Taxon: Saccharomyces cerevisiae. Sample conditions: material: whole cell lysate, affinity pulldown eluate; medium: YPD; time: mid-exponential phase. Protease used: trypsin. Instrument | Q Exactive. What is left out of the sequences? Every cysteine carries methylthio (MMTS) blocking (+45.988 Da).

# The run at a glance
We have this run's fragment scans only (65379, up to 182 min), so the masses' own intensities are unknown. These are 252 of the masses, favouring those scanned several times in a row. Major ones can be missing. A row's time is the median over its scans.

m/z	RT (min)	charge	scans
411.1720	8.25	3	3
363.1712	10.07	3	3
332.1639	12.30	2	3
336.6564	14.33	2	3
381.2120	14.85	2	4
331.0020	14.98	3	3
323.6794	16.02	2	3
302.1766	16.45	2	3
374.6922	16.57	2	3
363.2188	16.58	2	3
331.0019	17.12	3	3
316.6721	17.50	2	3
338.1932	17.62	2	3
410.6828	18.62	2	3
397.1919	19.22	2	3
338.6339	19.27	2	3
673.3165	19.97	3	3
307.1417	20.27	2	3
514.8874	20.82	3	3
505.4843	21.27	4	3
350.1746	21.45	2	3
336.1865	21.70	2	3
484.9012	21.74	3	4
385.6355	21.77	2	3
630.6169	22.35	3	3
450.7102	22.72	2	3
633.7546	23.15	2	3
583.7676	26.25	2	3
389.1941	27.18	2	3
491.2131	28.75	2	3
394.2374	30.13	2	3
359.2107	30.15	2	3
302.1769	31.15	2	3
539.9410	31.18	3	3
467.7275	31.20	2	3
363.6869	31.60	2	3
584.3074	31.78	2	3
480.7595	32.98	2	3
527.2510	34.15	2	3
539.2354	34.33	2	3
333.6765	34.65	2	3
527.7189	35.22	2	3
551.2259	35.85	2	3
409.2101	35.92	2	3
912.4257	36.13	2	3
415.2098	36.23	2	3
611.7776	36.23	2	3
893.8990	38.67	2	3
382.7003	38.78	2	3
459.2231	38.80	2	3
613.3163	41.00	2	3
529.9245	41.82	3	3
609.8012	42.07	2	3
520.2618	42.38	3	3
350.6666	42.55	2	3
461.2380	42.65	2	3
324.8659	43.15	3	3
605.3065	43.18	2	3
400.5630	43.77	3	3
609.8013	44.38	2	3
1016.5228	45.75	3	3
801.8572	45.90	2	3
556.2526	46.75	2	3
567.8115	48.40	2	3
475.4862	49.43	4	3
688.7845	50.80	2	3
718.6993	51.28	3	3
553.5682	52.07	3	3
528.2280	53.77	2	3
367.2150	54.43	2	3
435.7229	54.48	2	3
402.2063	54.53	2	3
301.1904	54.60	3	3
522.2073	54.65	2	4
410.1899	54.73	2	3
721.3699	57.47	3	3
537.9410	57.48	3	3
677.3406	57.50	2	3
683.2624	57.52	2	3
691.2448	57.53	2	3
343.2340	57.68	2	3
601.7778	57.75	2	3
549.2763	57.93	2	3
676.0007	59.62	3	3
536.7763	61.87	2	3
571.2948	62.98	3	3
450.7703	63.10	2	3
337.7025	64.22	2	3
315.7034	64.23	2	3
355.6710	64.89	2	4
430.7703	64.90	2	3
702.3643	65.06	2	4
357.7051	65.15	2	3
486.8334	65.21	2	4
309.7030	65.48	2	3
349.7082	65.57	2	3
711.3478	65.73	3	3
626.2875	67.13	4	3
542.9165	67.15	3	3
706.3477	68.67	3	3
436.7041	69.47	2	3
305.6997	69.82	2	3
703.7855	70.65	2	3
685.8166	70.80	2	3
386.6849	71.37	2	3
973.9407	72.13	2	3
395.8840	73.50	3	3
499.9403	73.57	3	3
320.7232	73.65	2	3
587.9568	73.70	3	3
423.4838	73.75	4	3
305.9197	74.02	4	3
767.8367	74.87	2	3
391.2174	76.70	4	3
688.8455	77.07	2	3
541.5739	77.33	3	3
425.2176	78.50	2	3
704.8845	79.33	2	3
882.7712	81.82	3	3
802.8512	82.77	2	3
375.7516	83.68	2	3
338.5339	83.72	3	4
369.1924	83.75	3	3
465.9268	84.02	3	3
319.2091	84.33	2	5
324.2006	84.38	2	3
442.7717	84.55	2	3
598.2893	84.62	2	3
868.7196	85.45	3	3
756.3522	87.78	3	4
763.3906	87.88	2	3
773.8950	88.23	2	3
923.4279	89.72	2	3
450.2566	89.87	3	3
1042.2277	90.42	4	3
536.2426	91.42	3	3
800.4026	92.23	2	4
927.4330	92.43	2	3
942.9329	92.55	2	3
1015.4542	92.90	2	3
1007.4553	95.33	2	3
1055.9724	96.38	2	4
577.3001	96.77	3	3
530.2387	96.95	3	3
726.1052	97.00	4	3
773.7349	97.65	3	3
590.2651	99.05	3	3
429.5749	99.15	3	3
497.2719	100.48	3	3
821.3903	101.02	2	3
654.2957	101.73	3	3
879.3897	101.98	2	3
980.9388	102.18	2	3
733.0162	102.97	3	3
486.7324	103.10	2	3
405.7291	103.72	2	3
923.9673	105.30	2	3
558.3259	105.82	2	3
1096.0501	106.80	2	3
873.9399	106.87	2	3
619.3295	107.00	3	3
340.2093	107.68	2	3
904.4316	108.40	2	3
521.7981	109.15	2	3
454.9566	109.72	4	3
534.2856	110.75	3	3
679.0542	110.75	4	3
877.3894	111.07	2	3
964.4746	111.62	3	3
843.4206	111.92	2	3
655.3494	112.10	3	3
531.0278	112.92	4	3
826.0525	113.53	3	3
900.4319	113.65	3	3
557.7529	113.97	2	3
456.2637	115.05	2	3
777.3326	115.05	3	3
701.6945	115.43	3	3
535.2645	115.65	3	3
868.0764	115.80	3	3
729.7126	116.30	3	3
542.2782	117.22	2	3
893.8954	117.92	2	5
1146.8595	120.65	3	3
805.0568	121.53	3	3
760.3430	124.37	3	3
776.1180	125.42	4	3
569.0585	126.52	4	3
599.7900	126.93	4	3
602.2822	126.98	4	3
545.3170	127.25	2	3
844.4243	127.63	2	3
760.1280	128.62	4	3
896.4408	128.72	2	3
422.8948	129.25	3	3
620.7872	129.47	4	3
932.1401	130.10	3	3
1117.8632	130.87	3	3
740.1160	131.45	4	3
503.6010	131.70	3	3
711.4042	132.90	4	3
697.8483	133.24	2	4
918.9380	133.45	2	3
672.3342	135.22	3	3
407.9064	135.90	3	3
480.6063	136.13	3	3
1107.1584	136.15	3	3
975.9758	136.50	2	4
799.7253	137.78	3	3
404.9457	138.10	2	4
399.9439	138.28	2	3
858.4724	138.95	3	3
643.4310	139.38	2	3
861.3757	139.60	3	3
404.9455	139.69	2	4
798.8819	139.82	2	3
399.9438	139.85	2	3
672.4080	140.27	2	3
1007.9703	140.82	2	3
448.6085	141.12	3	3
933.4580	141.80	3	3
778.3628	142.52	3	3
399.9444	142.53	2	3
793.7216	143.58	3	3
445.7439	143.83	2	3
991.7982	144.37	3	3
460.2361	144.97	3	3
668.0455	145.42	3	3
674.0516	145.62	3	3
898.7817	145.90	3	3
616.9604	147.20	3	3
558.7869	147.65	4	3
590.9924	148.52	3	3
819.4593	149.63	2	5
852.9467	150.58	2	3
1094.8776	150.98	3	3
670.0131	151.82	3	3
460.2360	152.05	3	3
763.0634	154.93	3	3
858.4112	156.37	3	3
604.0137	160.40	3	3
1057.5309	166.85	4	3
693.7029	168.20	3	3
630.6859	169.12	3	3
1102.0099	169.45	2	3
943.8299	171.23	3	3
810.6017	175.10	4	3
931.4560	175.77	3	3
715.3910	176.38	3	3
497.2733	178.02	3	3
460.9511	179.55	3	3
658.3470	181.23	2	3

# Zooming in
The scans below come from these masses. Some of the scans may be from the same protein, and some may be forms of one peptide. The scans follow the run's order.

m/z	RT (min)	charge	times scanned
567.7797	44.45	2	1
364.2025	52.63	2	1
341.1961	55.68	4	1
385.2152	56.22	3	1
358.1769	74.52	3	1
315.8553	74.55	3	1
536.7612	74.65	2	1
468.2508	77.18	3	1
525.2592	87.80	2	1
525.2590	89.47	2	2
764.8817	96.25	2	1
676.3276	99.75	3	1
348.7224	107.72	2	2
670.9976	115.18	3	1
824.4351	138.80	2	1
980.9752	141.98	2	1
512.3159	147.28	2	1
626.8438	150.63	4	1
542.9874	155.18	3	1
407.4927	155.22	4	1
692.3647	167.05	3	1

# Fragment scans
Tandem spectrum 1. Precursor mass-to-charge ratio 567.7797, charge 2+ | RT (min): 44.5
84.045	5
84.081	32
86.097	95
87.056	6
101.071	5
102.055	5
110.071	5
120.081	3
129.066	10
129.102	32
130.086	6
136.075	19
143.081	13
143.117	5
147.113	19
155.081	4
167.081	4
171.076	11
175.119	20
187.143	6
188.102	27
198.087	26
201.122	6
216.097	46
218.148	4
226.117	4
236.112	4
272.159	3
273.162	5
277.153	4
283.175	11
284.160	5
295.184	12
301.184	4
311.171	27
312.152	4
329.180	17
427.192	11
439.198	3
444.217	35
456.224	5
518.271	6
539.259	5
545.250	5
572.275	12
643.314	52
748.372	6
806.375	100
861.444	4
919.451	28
Matched peaks: 175.119 [y1]; 444.217 [y4]; 572.275 [y5]; 643.314 [y6]; 806.375 [y7]; 919.451 [y8]; 216.097 [b2]; 329.180 [b3]; 427.192 [y4-NH3]; 198.087 [b2-H2O]; 311.171 [b3-H2O]; 312.152 [b3-NH3]; 87.056 [a1]; 188.102 [a2]; 301.184 [a3]; 155.081 [PG internal]; 226.117 [QP internal]; 277.153 [IY internal]; 84.045 [Q-NH3 immonium]; 86.097 [L/I immonium]; 101.071 [Q immonium]; 136.075 [Y immonium]
Potential peptides:
  NTIYAQPGDR, probability 99%

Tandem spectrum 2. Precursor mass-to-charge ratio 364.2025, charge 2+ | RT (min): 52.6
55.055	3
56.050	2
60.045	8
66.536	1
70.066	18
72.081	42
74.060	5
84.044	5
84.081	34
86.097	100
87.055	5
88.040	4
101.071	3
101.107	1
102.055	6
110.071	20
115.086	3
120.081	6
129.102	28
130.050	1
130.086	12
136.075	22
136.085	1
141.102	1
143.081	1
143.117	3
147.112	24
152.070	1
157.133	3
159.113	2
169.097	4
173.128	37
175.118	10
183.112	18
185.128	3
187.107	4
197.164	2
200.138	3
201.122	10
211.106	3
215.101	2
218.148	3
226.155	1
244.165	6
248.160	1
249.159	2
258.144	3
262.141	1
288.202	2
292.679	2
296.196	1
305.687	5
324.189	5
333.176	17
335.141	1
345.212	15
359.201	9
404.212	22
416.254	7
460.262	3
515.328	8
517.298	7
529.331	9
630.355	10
Matched peaks: 147.112 [y1]; 333.176 [y3]; 404.212 [y4]; 517.298 [y5]; 211.106 [b2]; 324.189 [b3]; 129.102 [y1-H2O]; 130.086 [y1-NH3]; 258.144 [y2-H2O]; 84.044 [a1]; 183.112 [a2]; 296.196 [a3]; 157.133 [LA-CO internal]; 185.128 [LA internal]; 72.081 [V immonium]; 84.081 [K-NH3 immonium]; 86.097 [L/I immonium]; 101.071 [Q immonium]; 101.107 [K immonium]; 102.055 [E immonium]
Potential peptides:
  (pyro)-QVLAGEK, probability 95%

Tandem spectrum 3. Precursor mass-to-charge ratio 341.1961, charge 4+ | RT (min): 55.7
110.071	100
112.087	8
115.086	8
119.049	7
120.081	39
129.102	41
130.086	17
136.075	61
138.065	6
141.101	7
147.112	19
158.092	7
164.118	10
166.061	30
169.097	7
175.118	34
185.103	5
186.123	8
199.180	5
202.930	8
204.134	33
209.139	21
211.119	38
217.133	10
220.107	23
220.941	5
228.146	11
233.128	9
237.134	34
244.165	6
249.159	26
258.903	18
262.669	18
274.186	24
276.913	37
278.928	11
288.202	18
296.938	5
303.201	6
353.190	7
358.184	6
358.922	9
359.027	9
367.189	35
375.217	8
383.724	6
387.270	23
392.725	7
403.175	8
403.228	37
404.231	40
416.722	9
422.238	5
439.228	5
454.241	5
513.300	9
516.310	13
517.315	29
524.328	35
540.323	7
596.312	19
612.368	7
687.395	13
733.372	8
Matched peaks: 147.112 [y1]; 204.134 [y2]; 303.201 [y3]; 228.146 [b2]; 596.312 [b6]; 733.372 [b7]; 367.189 [b7^2+]; 416.722 [b8^2+]; 129.102 [y1-H2O]; 130.086 [y1-NH3]; 186.123 [y2-H2O]; 513.300 [y5-NH3]; 612.368 [y6-NH3]; 375.217 [y7-NH3^2+]; 211.119 [b2-NH3]; 358.184 [b7-H2O^2+]; 110.071 [H immonium]; 112.087 [R-NH3 immonium]
Potential peptides:
  ARPDGVHVINVGK, probability 99%

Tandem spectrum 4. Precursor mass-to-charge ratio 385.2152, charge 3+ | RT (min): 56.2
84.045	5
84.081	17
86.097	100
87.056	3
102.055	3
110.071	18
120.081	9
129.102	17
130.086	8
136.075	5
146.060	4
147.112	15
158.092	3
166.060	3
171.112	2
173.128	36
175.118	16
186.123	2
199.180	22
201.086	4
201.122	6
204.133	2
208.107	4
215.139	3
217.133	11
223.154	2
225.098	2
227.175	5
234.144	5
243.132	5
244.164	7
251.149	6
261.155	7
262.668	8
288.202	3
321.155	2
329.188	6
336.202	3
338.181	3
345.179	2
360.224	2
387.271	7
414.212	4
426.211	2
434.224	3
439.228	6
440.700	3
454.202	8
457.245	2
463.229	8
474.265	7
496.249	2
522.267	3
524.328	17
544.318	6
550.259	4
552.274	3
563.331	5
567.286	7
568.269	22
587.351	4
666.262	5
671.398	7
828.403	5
Matched peaks: 147.112 [y1]; 204.133 [y2]; 261.155 [y3]; 360.224 [y4]; 474.265 [y5]; 587.351 [y6]; 225.098 [b2]; 454.202 [b5]; 567.286 [b6]; 129.102 [y1-H2O]; 130.086 [y1-NH3]; 186.123 [y2-H2O]; 426.211 [a5]; 84.081 [K-NH3 immonium]; 86.097 [L/I immonium]; 87.056 [N immonium]; 110.071 [H immonium]
Potential peptides:
  HSTGALINVGGK, probability 99%

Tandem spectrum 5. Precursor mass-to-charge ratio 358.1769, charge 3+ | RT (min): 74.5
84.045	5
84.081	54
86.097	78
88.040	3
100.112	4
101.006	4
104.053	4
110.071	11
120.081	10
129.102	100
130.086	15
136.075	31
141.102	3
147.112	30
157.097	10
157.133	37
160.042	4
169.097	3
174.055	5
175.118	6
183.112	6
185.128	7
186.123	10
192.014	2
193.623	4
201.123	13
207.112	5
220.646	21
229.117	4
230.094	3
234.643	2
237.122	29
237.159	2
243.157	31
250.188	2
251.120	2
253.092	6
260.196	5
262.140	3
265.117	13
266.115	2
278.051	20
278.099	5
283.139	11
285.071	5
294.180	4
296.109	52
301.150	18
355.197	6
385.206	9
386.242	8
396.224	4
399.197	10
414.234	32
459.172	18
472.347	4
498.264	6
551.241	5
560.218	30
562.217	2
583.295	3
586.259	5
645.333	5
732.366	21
Matched peaks: 147.112 [y1]; 296.109 [y2]; 459.172 [y3]; 560.218 [y4]; 186.123 [b2]; 301.150 [b3]; 414.234 [b4]; 129.102 [y1-H2O]; 130.086 [y1-NH3]; 278.099 [y2-H2O]; 169.097 [b2-NH3]; 283.139 [b3-H2O]; 396.224 [b4-H2O]; 386.242 [a4]; 84.081 [K-NH3 immonium]; 86.097 [L/I immonium]; 88.040 [D immonium]; 136.075 [Y immonium]
Potential peptides:
  GKDLVTYCK, probability 99%
Likely co-fragmented peptide: GVAISFVHDK (3+, m/z 358.20): 157.097 [b2]; 262.140 [y2]; 399.197 [y3]; 498.264 [y4]; 645.333 [y5]; 732.366 [y6]

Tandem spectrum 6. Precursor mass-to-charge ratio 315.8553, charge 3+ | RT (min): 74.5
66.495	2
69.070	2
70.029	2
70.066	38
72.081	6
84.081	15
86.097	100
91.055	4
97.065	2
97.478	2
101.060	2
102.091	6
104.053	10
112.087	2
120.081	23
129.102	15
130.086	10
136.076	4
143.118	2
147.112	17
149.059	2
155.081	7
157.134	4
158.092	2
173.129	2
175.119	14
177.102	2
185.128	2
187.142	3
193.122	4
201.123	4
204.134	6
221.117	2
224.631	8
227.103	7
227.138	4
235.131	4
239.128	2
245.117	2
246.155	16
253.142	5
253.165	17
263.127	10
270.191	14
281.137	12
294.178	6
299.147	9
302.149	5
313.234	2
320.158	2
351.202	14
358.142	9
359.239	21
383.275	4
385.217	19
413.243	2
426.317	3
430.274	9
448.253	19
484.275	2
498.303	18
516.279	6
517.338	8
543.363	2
Matched peaks: 147.112 [y1]; 294.178 [y2]; 351.202 [y3]; 448.253 [y4]; 224.631 [y4^2+]; 270.191 [b2]; 383.275 [b3]; 498.303 [b4]; 129.102 [y1-H2O]; 130.086 [y1-NH3]; 253.165 [b2-NH3]; 155.081 [PG internal]; 302.149 [PGF internal]; 385.217 [RLD internal]; 70.066 [P immonium]; 84.081 [K-NH3 immonium]; 86.097 [L/I immonium]; 112.087 [R-NH3 immonium]; 120.081 [F immonium]
Potential peptides:
  IRLDPGFK, probability 99%

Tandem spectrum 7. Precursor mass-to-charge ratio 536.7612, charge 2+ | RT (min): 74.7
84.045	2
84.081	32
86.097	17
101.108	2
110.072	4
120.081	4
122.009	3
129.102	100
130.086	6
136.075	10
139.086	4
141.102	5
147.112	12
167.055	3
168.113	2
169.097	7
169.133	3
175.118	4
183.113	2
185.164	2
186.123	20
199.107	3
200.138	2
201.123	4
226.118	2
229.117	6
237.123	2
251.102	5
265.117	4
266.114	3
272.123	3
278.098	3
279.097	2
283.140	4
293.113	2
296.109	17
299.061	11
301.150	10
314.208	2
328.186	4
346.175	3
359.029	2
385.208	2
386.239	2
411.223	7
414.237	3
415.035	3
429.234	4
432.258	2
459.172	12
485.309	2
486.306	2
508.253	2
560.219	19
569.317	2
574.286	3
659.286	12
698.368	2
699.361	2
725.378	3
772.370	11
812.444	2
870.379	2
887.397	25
Same neutral mass as scan 5, in a different charge state and at about the same time. Shared peaks include that scan's b2, b3, b4, y1, y2, y3 and y4.
Matched peaks: 147.112 [y1]; 296.109 [y2]; 459.172 [y3]; 560.219 [y4]; 659.286 [y5]; 772.370 [y6]; 887.397 [y7]; 508.253 [y8^2+]; 186.123 [b2]; 301.150 [b3]; 414.237 [b4]; 129.102 [y1-H2O]; 130.086 [y1-NH3]; 278.098 [y2-H2O]; 870.379 [y7-NH3]; 168.113 [b2-H2O]; 169.097 [b2-NH3]; 283.140 [b3-H2O]; 199.107 [b4-NH3^2+]; 386.239 [a4]; 183.113 [VT-H2O internal]; 201.123 [VT internal]; 229.117 [DL internal]; 237.123 [TY-CO internal]; 265.117 [TY internal]; 314.208 [LVT internal]; 328.186 [DLV internal]; 429.234 [DLVT internal]; 84.081 [K-NH3 immonium]; 86.097 [L/I immonium]; 101.108 [K immonium]; 136.075 [Y immonium]
Potential peptides:
  GKDLVTYCK, probability 99%

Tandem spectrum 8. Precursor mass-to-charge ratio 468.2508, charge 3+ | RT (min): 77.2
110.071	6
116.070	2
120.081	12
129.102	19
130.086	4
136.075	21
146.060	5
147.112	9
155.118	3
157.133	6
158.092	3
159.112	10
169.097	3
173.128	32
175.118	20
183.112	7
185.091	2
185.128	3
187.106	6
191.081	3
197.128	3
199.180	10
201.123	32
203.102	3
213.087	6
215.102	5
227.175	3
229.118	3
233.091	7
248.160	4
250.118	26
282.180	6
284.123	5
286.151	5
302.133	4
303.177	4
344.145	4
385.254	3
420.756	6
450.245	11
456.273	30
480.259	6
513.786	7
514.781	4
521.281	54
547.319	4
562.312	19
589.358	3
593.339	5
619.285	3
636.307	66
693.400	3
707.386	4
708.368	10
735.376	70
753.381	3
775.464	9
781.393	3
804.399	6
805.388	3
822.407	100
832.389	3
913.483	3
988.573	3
Matched peaks: 175.118 [y1]; 420.756 [y7^2+]; 456.273 [y8^2+]; 513.786 [y9^2+]; 562.312 [y10^2+]; 158.092 [y1-NH3]; 250.118 [a2]; 136.075 [Y immonium]
Potential peptides:
  NYPDAPLEGIRR via the M+2 peak, probability 85%

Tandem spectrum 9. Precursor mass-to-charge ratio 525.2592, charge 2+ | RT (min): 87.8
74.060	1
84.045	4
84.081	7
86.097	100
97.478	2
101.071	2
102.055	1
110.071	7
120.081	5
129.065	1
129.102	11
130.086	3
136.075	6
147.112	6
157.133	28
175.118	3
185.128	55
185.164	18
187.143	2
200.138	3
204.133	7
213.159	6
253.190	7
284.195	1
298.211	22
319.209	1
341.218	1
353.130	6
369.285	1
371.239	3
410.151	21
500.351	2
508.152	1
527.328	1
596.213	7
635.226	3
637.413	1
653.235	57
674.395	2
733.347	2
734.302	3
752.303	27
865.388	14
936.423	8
Matched peaks: 147.112 [y1]; 410.151 [y3]; 865.388 [y7]; 936.423 [y8]; 185.128 [b2]; 284.195 [b3]; 129.102 [y1-H2O]; 130.086 [y1-NH3]; 508.152 [y4-NH3]; 157.133 [a2]; 341.218 [VQL internal]; 84.045 [Q-NH3 immonium]; 84.081 [K-NH3 immonium]; 86.097 [L/I immonium]; 101.071 [Q immonium]
Potential peptides:
  LAVQLDNCK, probability 85%
  LAVLQDNCK, probability 15%

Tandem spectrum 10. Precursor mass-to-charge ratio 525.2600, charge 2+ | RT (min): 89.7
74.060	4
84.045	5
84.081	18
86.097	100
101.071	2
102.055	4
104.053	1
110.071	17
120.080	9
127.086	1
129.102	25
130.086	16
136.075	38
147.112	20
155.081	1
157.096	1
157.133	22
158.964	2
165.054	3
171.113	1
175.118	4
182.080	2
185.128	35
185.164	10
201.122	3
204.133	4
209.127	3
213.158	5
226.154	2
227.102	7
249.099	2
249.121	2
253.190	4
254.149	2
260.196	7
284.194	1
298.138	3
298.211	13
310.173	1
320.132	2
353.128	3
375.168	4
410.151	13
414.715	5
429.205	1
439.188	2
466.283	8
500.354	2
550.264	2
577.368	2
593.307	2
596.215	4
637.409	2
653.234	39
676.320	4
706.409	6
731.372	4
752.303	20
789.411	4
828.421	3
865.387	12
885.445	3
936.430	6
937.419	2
Same precursor as scan 9, but 2 min later. Recurring here: that scan's b2, b3, y1, y3, y7 and y8.
Matched peaks: 147.112 [y1]; 410.151 [y3]; 865.387 [y7]; 936.430 [y8]; 185.128 [b2]; 284.194 [b3]; 129.102 [y1-H2O]; 130.086 [y1-NH3]; 157.133 [a2]; 171.113 [AV internal]; 84.045 [Q-NH3 immonium]; 84.081 [K-NH3 immonium]; 86.097 [L/I immonium]; 101.071 [Q immonium]
Potential peptides:
  LAVQLDNCK, probability 95%

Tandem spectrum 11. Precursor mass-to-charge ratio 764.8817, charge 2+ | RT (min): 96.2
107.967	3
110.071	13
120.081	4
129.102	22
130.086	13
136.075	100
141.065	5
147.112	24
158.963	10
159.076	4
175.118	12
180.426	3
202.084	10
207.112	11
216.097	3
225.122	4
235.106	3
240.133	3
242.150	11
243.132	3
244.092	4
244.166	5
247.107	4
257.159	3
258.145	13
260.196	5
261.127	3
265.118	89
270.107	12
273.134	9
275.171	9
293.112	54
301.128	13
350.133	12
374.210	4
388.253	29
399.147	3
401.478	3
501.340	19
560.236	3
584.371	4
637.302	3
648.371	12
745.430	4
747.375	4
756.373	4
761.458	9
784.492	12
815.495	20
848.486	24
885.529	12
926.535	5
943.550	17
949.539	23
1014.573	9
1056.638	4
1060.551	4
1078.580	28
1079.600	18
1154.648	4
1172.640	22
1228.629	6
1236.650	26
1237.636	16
Matched peaks: 147.112 [y1]; 275.171 [y2]; 388.253 [y3]; 501.340 [y4]; 648.371 [y5]; 761.458 [y6]; 848.486 [y7]; 949.539 [y8]; 1078.580 [y9]; 1236.650 [y11]; 293.112 [b2]; 350.133 [b3]; 129.102 [y1-H2O]; 130.086 [y1-NH3]; 257.159 [y2-H2O]; 258.145 [y2-NH3]; 784.492 [y7-CH4SO]; 265.118 [a2]; 756.373 [parent-NH3^2+]; 141.065 [GT-H2O internal]; 159.076 [GT internal]; 242.150 [LQ internal]; 261.127 [LM(ox) internal]; 374.210 [LM(ox)I internal]; 136.075 [Y immonium]
Potential peptides:
  YEGTETSLM(ox)ILQK, probability 99%

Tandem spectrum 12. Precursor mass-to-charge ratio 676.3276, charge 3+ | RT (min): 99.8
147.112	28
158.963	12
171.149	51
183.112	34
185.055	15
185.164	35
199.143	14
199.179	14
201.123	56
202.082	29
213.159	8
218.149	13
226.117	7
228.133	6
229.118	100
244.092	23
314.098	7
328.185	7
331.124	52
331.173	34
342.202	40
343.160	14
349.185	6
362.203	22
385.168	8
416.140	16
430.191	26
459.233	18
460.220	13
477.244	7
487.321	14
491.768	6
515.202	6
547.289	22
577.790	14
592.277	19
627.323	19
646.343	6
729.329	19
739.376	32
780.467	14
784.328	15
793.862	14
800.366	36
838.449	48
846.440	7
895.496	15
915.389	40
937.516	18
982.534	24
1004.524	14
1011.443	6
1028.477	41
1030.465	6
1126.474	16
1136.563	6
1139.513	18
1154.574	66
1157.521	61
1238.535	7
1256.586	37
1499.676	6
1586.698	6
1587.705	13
Matched peaks: 147.112 [y1]; 349.185 [y2]; 477.244 [y3]; 592.277 [y4]; 729.329 [y5]; 800.366 [y6]; 915.389 [y7]; 1028.477 [y8]; 1157.521 [y9]; 1256.586 [y10]; 1499.676 [y12]; 1586.698 [y13]; 793.862 [y13^2+]; 229.118 [b2]; 342.202 [b3]; 331.173 [y2-H2O]; 459.233 [y3-H2O]; 460.220 [y3-NH3]; 1011.443 [y8-NH3]; 1139.513 [y9-H2O]; 201.123 [a2]; 328.185 [DIV internal]; 331.124 [SNE internal]; 343.160 [NEV internal]; 430.191 [VSNE internal]
Potential peptides:
  IDIVSNEVEIDAHDQW(ox)K, probability 90%

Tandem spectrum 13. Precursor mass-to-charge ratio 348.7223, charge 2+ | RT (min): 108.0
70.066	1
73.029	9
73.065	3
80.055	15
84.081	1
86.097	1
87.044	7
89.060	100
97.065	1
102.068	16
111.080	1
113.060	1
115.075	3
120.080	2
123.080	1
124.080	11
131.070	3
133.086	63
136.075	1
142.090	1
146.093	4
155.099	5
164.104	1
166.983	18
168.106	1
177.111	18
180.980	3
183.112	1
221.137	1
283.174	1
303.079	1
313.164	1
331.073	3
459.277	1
Matched peaks: no assignments
Potential peptides: unassigned

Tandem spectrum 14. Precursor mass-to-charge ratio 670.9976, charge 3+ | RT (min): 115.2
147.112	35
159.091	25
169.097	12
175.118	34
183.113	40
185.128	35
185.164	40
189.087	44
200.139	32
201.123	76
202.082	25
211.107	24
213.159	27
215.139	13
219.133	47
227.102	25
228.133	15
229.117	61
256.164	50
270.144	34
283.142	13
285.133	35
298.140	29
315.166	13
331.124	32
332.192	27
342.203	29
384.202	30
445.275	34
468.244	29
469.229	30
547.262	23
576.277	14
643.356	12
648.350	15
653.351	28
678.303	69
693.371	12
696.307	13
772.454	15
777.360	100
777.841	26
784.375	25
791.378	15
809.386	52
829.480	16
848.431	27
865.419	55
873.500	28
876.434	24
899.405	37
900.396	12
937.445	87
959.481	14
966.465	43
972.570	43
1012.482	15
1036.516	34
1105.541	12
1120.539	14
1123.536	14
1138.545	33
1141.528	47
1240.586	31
Relative to scan 12, the neutral mass is about 15.99 Da lighter. Shared peaks include that scan's b2, b3 and y1. Moved by the same mass: scan 12's y4 to 576.277, y6 to 784.375, y7 to 899.405, y8 to 1012.482, y9 to 1141.528.
Matched peaks: 147.112 [y1]; 576.277 [y4]; 784.375 [y6]; 899.405 [y7]; 1012.482 [y8]; 1141.528 [y9]; 1240.586 [y10]; 229.117 [b2]; 342.203 [b3]; 696.307 [y5-NH3]; 211.107 [b2-H2O]; 201.123 [a2]; 331.124 [SNE internal]; 159.091 [W immonium]
Potential peptides:
  IDIVSNEVEIDAHDQWK, probability 99%

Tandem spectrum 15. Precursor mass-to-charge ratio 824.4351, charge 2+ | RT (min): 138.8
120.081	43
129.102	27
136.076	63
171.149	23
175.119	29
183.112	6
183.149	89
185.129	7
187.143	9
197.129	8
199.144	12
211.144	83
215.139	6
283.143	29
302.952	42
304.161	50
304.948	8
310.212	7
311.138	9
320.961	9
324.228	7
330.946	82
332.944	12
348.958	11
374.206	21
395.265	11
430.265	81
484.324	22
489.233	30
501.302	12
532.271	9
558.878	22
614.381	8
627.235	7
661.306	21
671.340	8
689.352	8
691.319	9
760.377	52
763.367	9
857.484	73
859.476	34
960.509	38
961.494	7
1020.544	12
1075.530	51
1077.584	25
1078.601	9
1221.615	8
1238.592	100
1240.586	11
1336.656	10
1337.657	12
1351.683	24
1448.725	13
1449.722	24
Matched peaks: 175.119 [y1]; 304.161 [y2]; 532.271 [y4]; 661.306 [y5]; 760.377 [y6]; 960.509 [y8]; 1075.530 [y9]; 1238.592 [y10]; 1351.683 [y11]; 1448.725 [y12]; 199.144 [b2]; 171.149 [a2]; 310.212 [VPL internal]; 374.206 [PLY internal]; 489.233 [PLYD internal]; 689.352 [PLYDTV internal]; 136.076 [Y immonium]; 1449.722 [y12 isotope]
Potential peptides:
  VVPLYDTVVEIDER via the M+1 peak, probability 99%

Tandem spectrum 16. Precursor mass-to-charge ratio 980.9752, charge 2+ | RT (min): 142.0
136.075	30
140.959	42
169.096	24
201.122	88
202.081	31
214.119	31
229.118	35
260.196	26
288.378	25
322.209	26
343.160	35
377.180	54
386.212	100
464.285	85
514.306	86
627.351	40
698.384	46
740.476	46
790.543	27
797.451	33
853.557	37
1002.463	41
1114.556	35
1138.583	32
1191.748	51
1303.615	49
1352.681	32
Matched peaks: 260.196 [y2]; 464.285 [y4]; 627.351 [y5]; 698.384 [y6]; 797.451 [y7]; 1303.615 [y11]; 229.118 [b2]; 343.160 [b3]; 201.122 [a2]; 136.075 [Y immonium]
Potential peptides:
  DLNSNLTM(ox)EEVAYGFIK via the M+1 peak, probability 99%

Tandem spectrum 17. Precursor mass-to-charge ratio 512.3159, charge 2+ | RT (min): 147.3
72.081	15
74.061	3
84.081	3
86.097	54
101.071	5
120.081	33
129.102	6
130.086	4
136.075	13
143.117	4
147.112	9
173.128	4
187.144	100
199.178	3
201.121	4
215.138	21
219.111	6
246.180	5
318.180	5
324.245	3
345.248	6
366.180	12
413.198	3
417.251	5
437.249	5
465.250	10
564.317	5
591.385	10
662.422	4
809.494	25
Matched peaks: 147.112 [y1]; 246.180 [y2]; 345.248 [y3]; 591.385 [y5]; 662.422 [y6]; 809.494 [y7]; 215.138 [b2]; 129.102 [y1-H2O]; 130.086 [y1-NH3]; 74.061 [a1]; 187.144 [a2]; 219.111 [FA internal]; 318.180 [AFV internal]; 366.180 [FAF internal]; 417.251 [AFVV internal]; 465.250 [FAFV internal]; 72.081 [V immonium]; 84.081 [K-NH3 immonium]; 86.097 [L/I immonium]; 120.081 [F immonium]
Potential peptides:
  TLFAFVVVK, probability 99%

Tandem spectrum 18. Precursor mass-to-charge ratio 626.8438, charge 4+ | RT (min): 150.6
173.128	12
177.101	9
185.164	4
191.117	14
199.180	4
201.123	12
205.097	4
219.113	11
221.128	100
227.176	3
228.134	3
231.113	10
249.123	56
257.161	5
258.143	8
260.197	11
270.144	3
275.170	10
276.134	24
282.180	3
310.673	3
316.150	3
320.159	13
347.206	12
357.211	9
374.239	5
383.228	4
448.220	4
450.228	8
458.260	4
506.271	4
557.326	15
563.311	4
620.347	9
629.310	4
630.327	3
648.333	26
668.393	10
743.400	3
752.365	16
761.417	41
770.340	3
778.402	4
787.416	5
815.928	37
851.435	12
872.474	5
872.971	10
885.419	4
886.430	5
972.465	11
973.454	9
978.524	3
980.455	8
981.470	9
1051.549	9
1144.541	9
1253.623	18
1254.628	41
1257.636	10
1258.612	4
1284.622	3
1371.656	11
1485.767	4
Matched peaks: 260.197 [y2]; 374.239 [y3]; 787.416 [y13^2+]; 815.928 [y14^2+]; 872.474 [y15^2+]; 205.097 [b2]; 448.220 [b4]; 648.333 [b6]; 761.417 [b7]; 357.211 [y3-NH3]; 630.327 [b6-H2O]; 743.400 [b7-H2O]; 1257.636 [b12-H2O]; 177.101 [a2]; 316.150 [DSL internal]; 872.971 [y15^2+ isotope]
Potential peptides:
  GFKDSLLIGDQTRPDIFNLNIK, probability 90%

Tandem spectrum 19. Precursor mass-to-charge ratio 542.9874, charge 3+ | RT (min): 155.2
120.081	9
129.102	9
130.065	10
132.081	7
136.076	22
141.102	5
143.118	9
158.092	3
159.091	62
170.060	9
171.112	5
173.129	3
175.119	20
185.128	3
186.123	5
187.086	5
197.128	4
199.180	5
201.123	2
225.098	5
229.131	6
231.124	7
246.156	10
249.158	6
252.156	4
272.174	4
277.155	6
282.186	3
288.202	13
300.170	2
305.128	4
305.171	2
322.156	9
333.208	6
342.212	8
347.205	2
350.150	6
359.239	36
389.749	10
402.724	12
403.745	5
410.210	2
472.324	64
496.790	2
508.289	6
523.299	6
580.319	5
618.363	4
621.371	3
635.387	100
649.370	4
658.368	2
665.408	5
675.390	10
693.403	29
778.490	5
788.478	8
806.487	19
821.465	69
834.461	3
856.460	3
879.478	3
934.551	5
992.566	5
Matched peaks: 175.119 [y1]; 246.156 [y2]; 359.239 [y3]; 472.324 [y4]; 635.387 [y5]; 821.465 [y6]; 934.551 [y7]; 186.123 [b2]; 410.210 [b4]; 523.299 [b5]; 580.319 [b6]; 693.403 [b7]; 347.205 [b7^2+]; 806.487 [b8]; 403.745 [b8^2+]; 992.566 [b9]; 496.790 [b9^2+]; 158.092 [y1-NH3]; 229.131 [y2-NH3]; 342.212 [y3-NH3]; 618.363 [y5-NH3]; 402.724 [y6-NH3^2+]; 305.171 [b3-H2O]; 675.390 [b7-H2O]; 788.478 [b8-H2O]; 665.408 [a7]; 778.490 [a8]; 143.118 [IG-CO internal]; 171.112 [IG internal]; 173.129 [SI-CO internal]; 185.128 [LA internal]; 201.123 [SI internal]; 225.098 [HS internal]; 249.158 [YL-CO internal]; 272.174 [IW-CO internal]; 277.155 [YL internal]; 300.170 [IW internal]; 322.156 [WY-CO internal]; 350.150 [WY internal]; 136.076 [Y immonium]; 159.091 [W immonium]
Potential peptides:
  GKHSIGLIWYLLAR, probability 99%

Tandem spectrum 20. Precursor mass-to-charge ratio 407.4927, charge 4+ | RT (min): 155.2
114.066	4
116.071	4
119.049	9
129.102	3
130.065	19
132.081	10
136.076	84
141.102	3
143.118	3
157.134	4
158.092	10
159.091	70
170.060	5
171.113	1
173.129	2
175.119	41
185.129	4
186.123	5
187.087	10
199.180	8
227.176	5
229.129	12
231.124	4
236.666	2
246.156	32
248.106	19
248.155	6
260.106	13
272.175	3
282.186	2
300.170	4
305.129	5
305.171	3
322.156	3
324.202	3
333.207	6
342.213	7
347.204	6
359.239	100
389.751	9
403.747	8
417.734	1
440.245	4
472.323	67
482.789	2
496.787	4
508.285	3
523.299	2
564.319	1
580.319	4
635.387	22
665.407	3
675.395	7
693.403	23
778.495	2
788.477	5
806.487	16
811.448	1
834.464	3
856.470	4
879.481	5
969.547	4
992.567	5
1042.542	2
Same neutral mass as scan 19, at another charge and at about the same time. Shared peaks include that scan's b8^2+, b9, b9^2+, y1, y2, y3, y4 and y5.
Matched peaks: 175.119 [y1]; 246.156 [y2]; 359.239 [y3]; 472.323 [y4]; 236.666 [y4^2+]; 635.387 [y5]; 186.123 [b2]; 523.299 [b5]; 580.319 [b6]; 693.403 [b7]; 347.204 [b7^2+]; 806.487 [b8]; 403.747 [b8^2+]; 992.567 [b9]; 496.787 [b9^2+]; 158.092 [y1-NH3]; 229.129 [y2-NH3]; 342.213 [y3-NH3]; 305.171 [b3-H2O]; 675.395 [b7-H2O]; 788.477 [b8-H2O]; 665.407 [a7]; 778.495 [a8]; 143.118 [IG-CO internal]; 157.134 [LA-CO internal]; 171.113 [IG internal]; 185.129 [LA internal]; 199.180 [LI-CO internal]; 227.176 [LI internal]; 272.175 [IW-CO internal]; 300.170 [IW internal]; 136.076 [Y immonium]; 159.091 [W immonium]
Potential peptides:
  GKHSIGLIWYLLAR, probability 99%

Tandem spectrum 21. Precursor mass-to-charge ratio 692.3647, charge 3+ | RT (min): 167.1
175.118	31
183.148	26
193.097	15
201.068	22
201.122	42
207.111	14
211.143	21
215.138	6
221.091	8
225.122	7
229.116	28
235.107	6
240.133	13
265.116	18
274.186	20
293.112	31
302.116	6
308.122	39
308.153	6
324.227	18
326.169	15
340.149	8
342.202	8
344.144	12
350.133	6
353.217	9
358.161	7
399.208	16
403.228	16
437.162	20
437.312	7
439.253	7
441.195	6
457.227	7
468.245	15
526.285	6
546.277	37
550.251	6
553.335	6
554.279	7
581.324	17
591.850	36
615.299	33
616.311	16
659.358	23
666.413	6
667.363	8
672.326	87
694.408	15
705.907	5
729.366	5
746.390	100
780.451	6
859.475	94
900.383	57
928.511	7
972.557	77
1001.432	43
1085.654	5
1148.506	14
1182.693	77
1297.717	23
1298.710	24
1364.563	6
Matched peaks: 175.118 [y1]; 399.208 [y3]; 546.277 [y4]; 659.358 [y5]; 746.390 [y6]; 859.475 [y7]; 972.557 [y8]; 1182.693 [y10]; 591.850 [y10^2+]; 1297.717 [y11]; 705.907 [y12^2+]; 308.122 [b3]; 437.162 [b4]; 550.251 [b5]; 729.366 [y6-NH3]; 183.148 [PI-CO internal]; 193.097 [GY-CO internal]; 201.122 [LS internal]; 207.111 [FS-CO internal]; 211.143 [PI internal]; 221.091 [GY internal]; 229.116 [LD internal]; 235.107 [FS internal]; 265.116 [YE-CO internal]; 293.112 [YE internal]; 324.227 [PIL internal]; 326.169 [IDP internal]; 340.149 [ELD-H2O internal]; 342.202 [LDI internal]; 344.144 [DID internal]; 350.133 [GYE internal]; 358.161 [ELD internal]; 437.312 [PILL internal]; 439.253 [IDPI internal]; 441.195 [DIDP internal]; 457.227 [LDID internal]; 1298.710 [y11 isotope]
Potential peptides:
  SGYELDIDPILLSIFSHR, probability 99%

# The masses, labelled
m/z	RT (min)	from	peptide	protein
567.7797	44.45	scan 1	NTIYAQPGDR	OXP1
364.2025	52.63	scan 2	(pyro)-QVLAGEK	PYP1
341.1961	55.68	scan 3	ARPDGVHVINVGK	RPS0B (or a close relative)
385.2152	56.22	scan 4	HSTGALINVGGK	OXP1
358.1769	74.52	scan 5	GKDLVTYCK	PYP1
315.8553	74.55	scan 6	IRLDPGFK	PYP1
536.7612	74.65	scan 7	GKDLVTYCK	PYP1
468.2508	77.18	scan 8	NYPDAPLEGIRR via the M+2 peak	OXP1
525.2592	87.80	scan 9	LAVQLDNCK	-
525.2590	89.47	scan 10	LAVQLDNCK	-
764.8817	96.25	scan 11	YEGTETSLM(ox)ILQK	OXP1
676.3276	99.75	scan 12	IDIVSNEVEIDAHDQW(ox)K	PYP1
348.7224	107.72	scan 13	unlabelled	-
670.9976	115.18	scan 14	IDIVSNEVEIDAHDQWK	PYP1
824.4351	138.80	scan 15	VVPLYDTVVEIDER via the M+1 peak	OXP1
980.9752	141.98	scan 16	DLNSNLTM(ox)EEVAYGFIK via the M+1 peak	OXP1
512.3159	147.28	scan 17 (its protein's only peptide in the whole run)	TLFAFVVVK	BYE1 (rests on one peptide)
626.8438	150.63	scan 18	GFKDSLLIGDQTRPDIFNLNIK	OXP1
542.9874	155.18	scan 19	GKHSIGLIWYLLAR	RPS0B (or a close relative)
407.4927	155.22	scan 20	GKHSIGLIWYLLAR	RPS0B (or a close relative)
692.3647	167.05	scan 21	SGYELDIDPILLSIFSHR	OXP1

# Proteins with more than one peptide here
- Scans 1, 4, 8, 11, 15, 16, 18 and 21: 8 peptides of 5-oxoprolinase (OXP1, P28273). These scans cover residues 43-54, 104-125, 127-140, 448-464, 588-600, 740-757 and 1249-1270 of its 1286 residues.
- Scans 2, 5, 6, 7, 12 and 14: 4 peptides of Polyol phosphate phosphatase PYP1 (PYP1, P53981). These scans cover residues 74-81, 121-137, 198-206 and 227-233 of its 241 residues.
- Scans 3, 19 and 20: 2 peptides of Small ribosomal subunit protein uS2B (RPS0B, P46654). These scans cover residues 40-52 and 166-179 of its 252 residues. Each could also come from a close relative.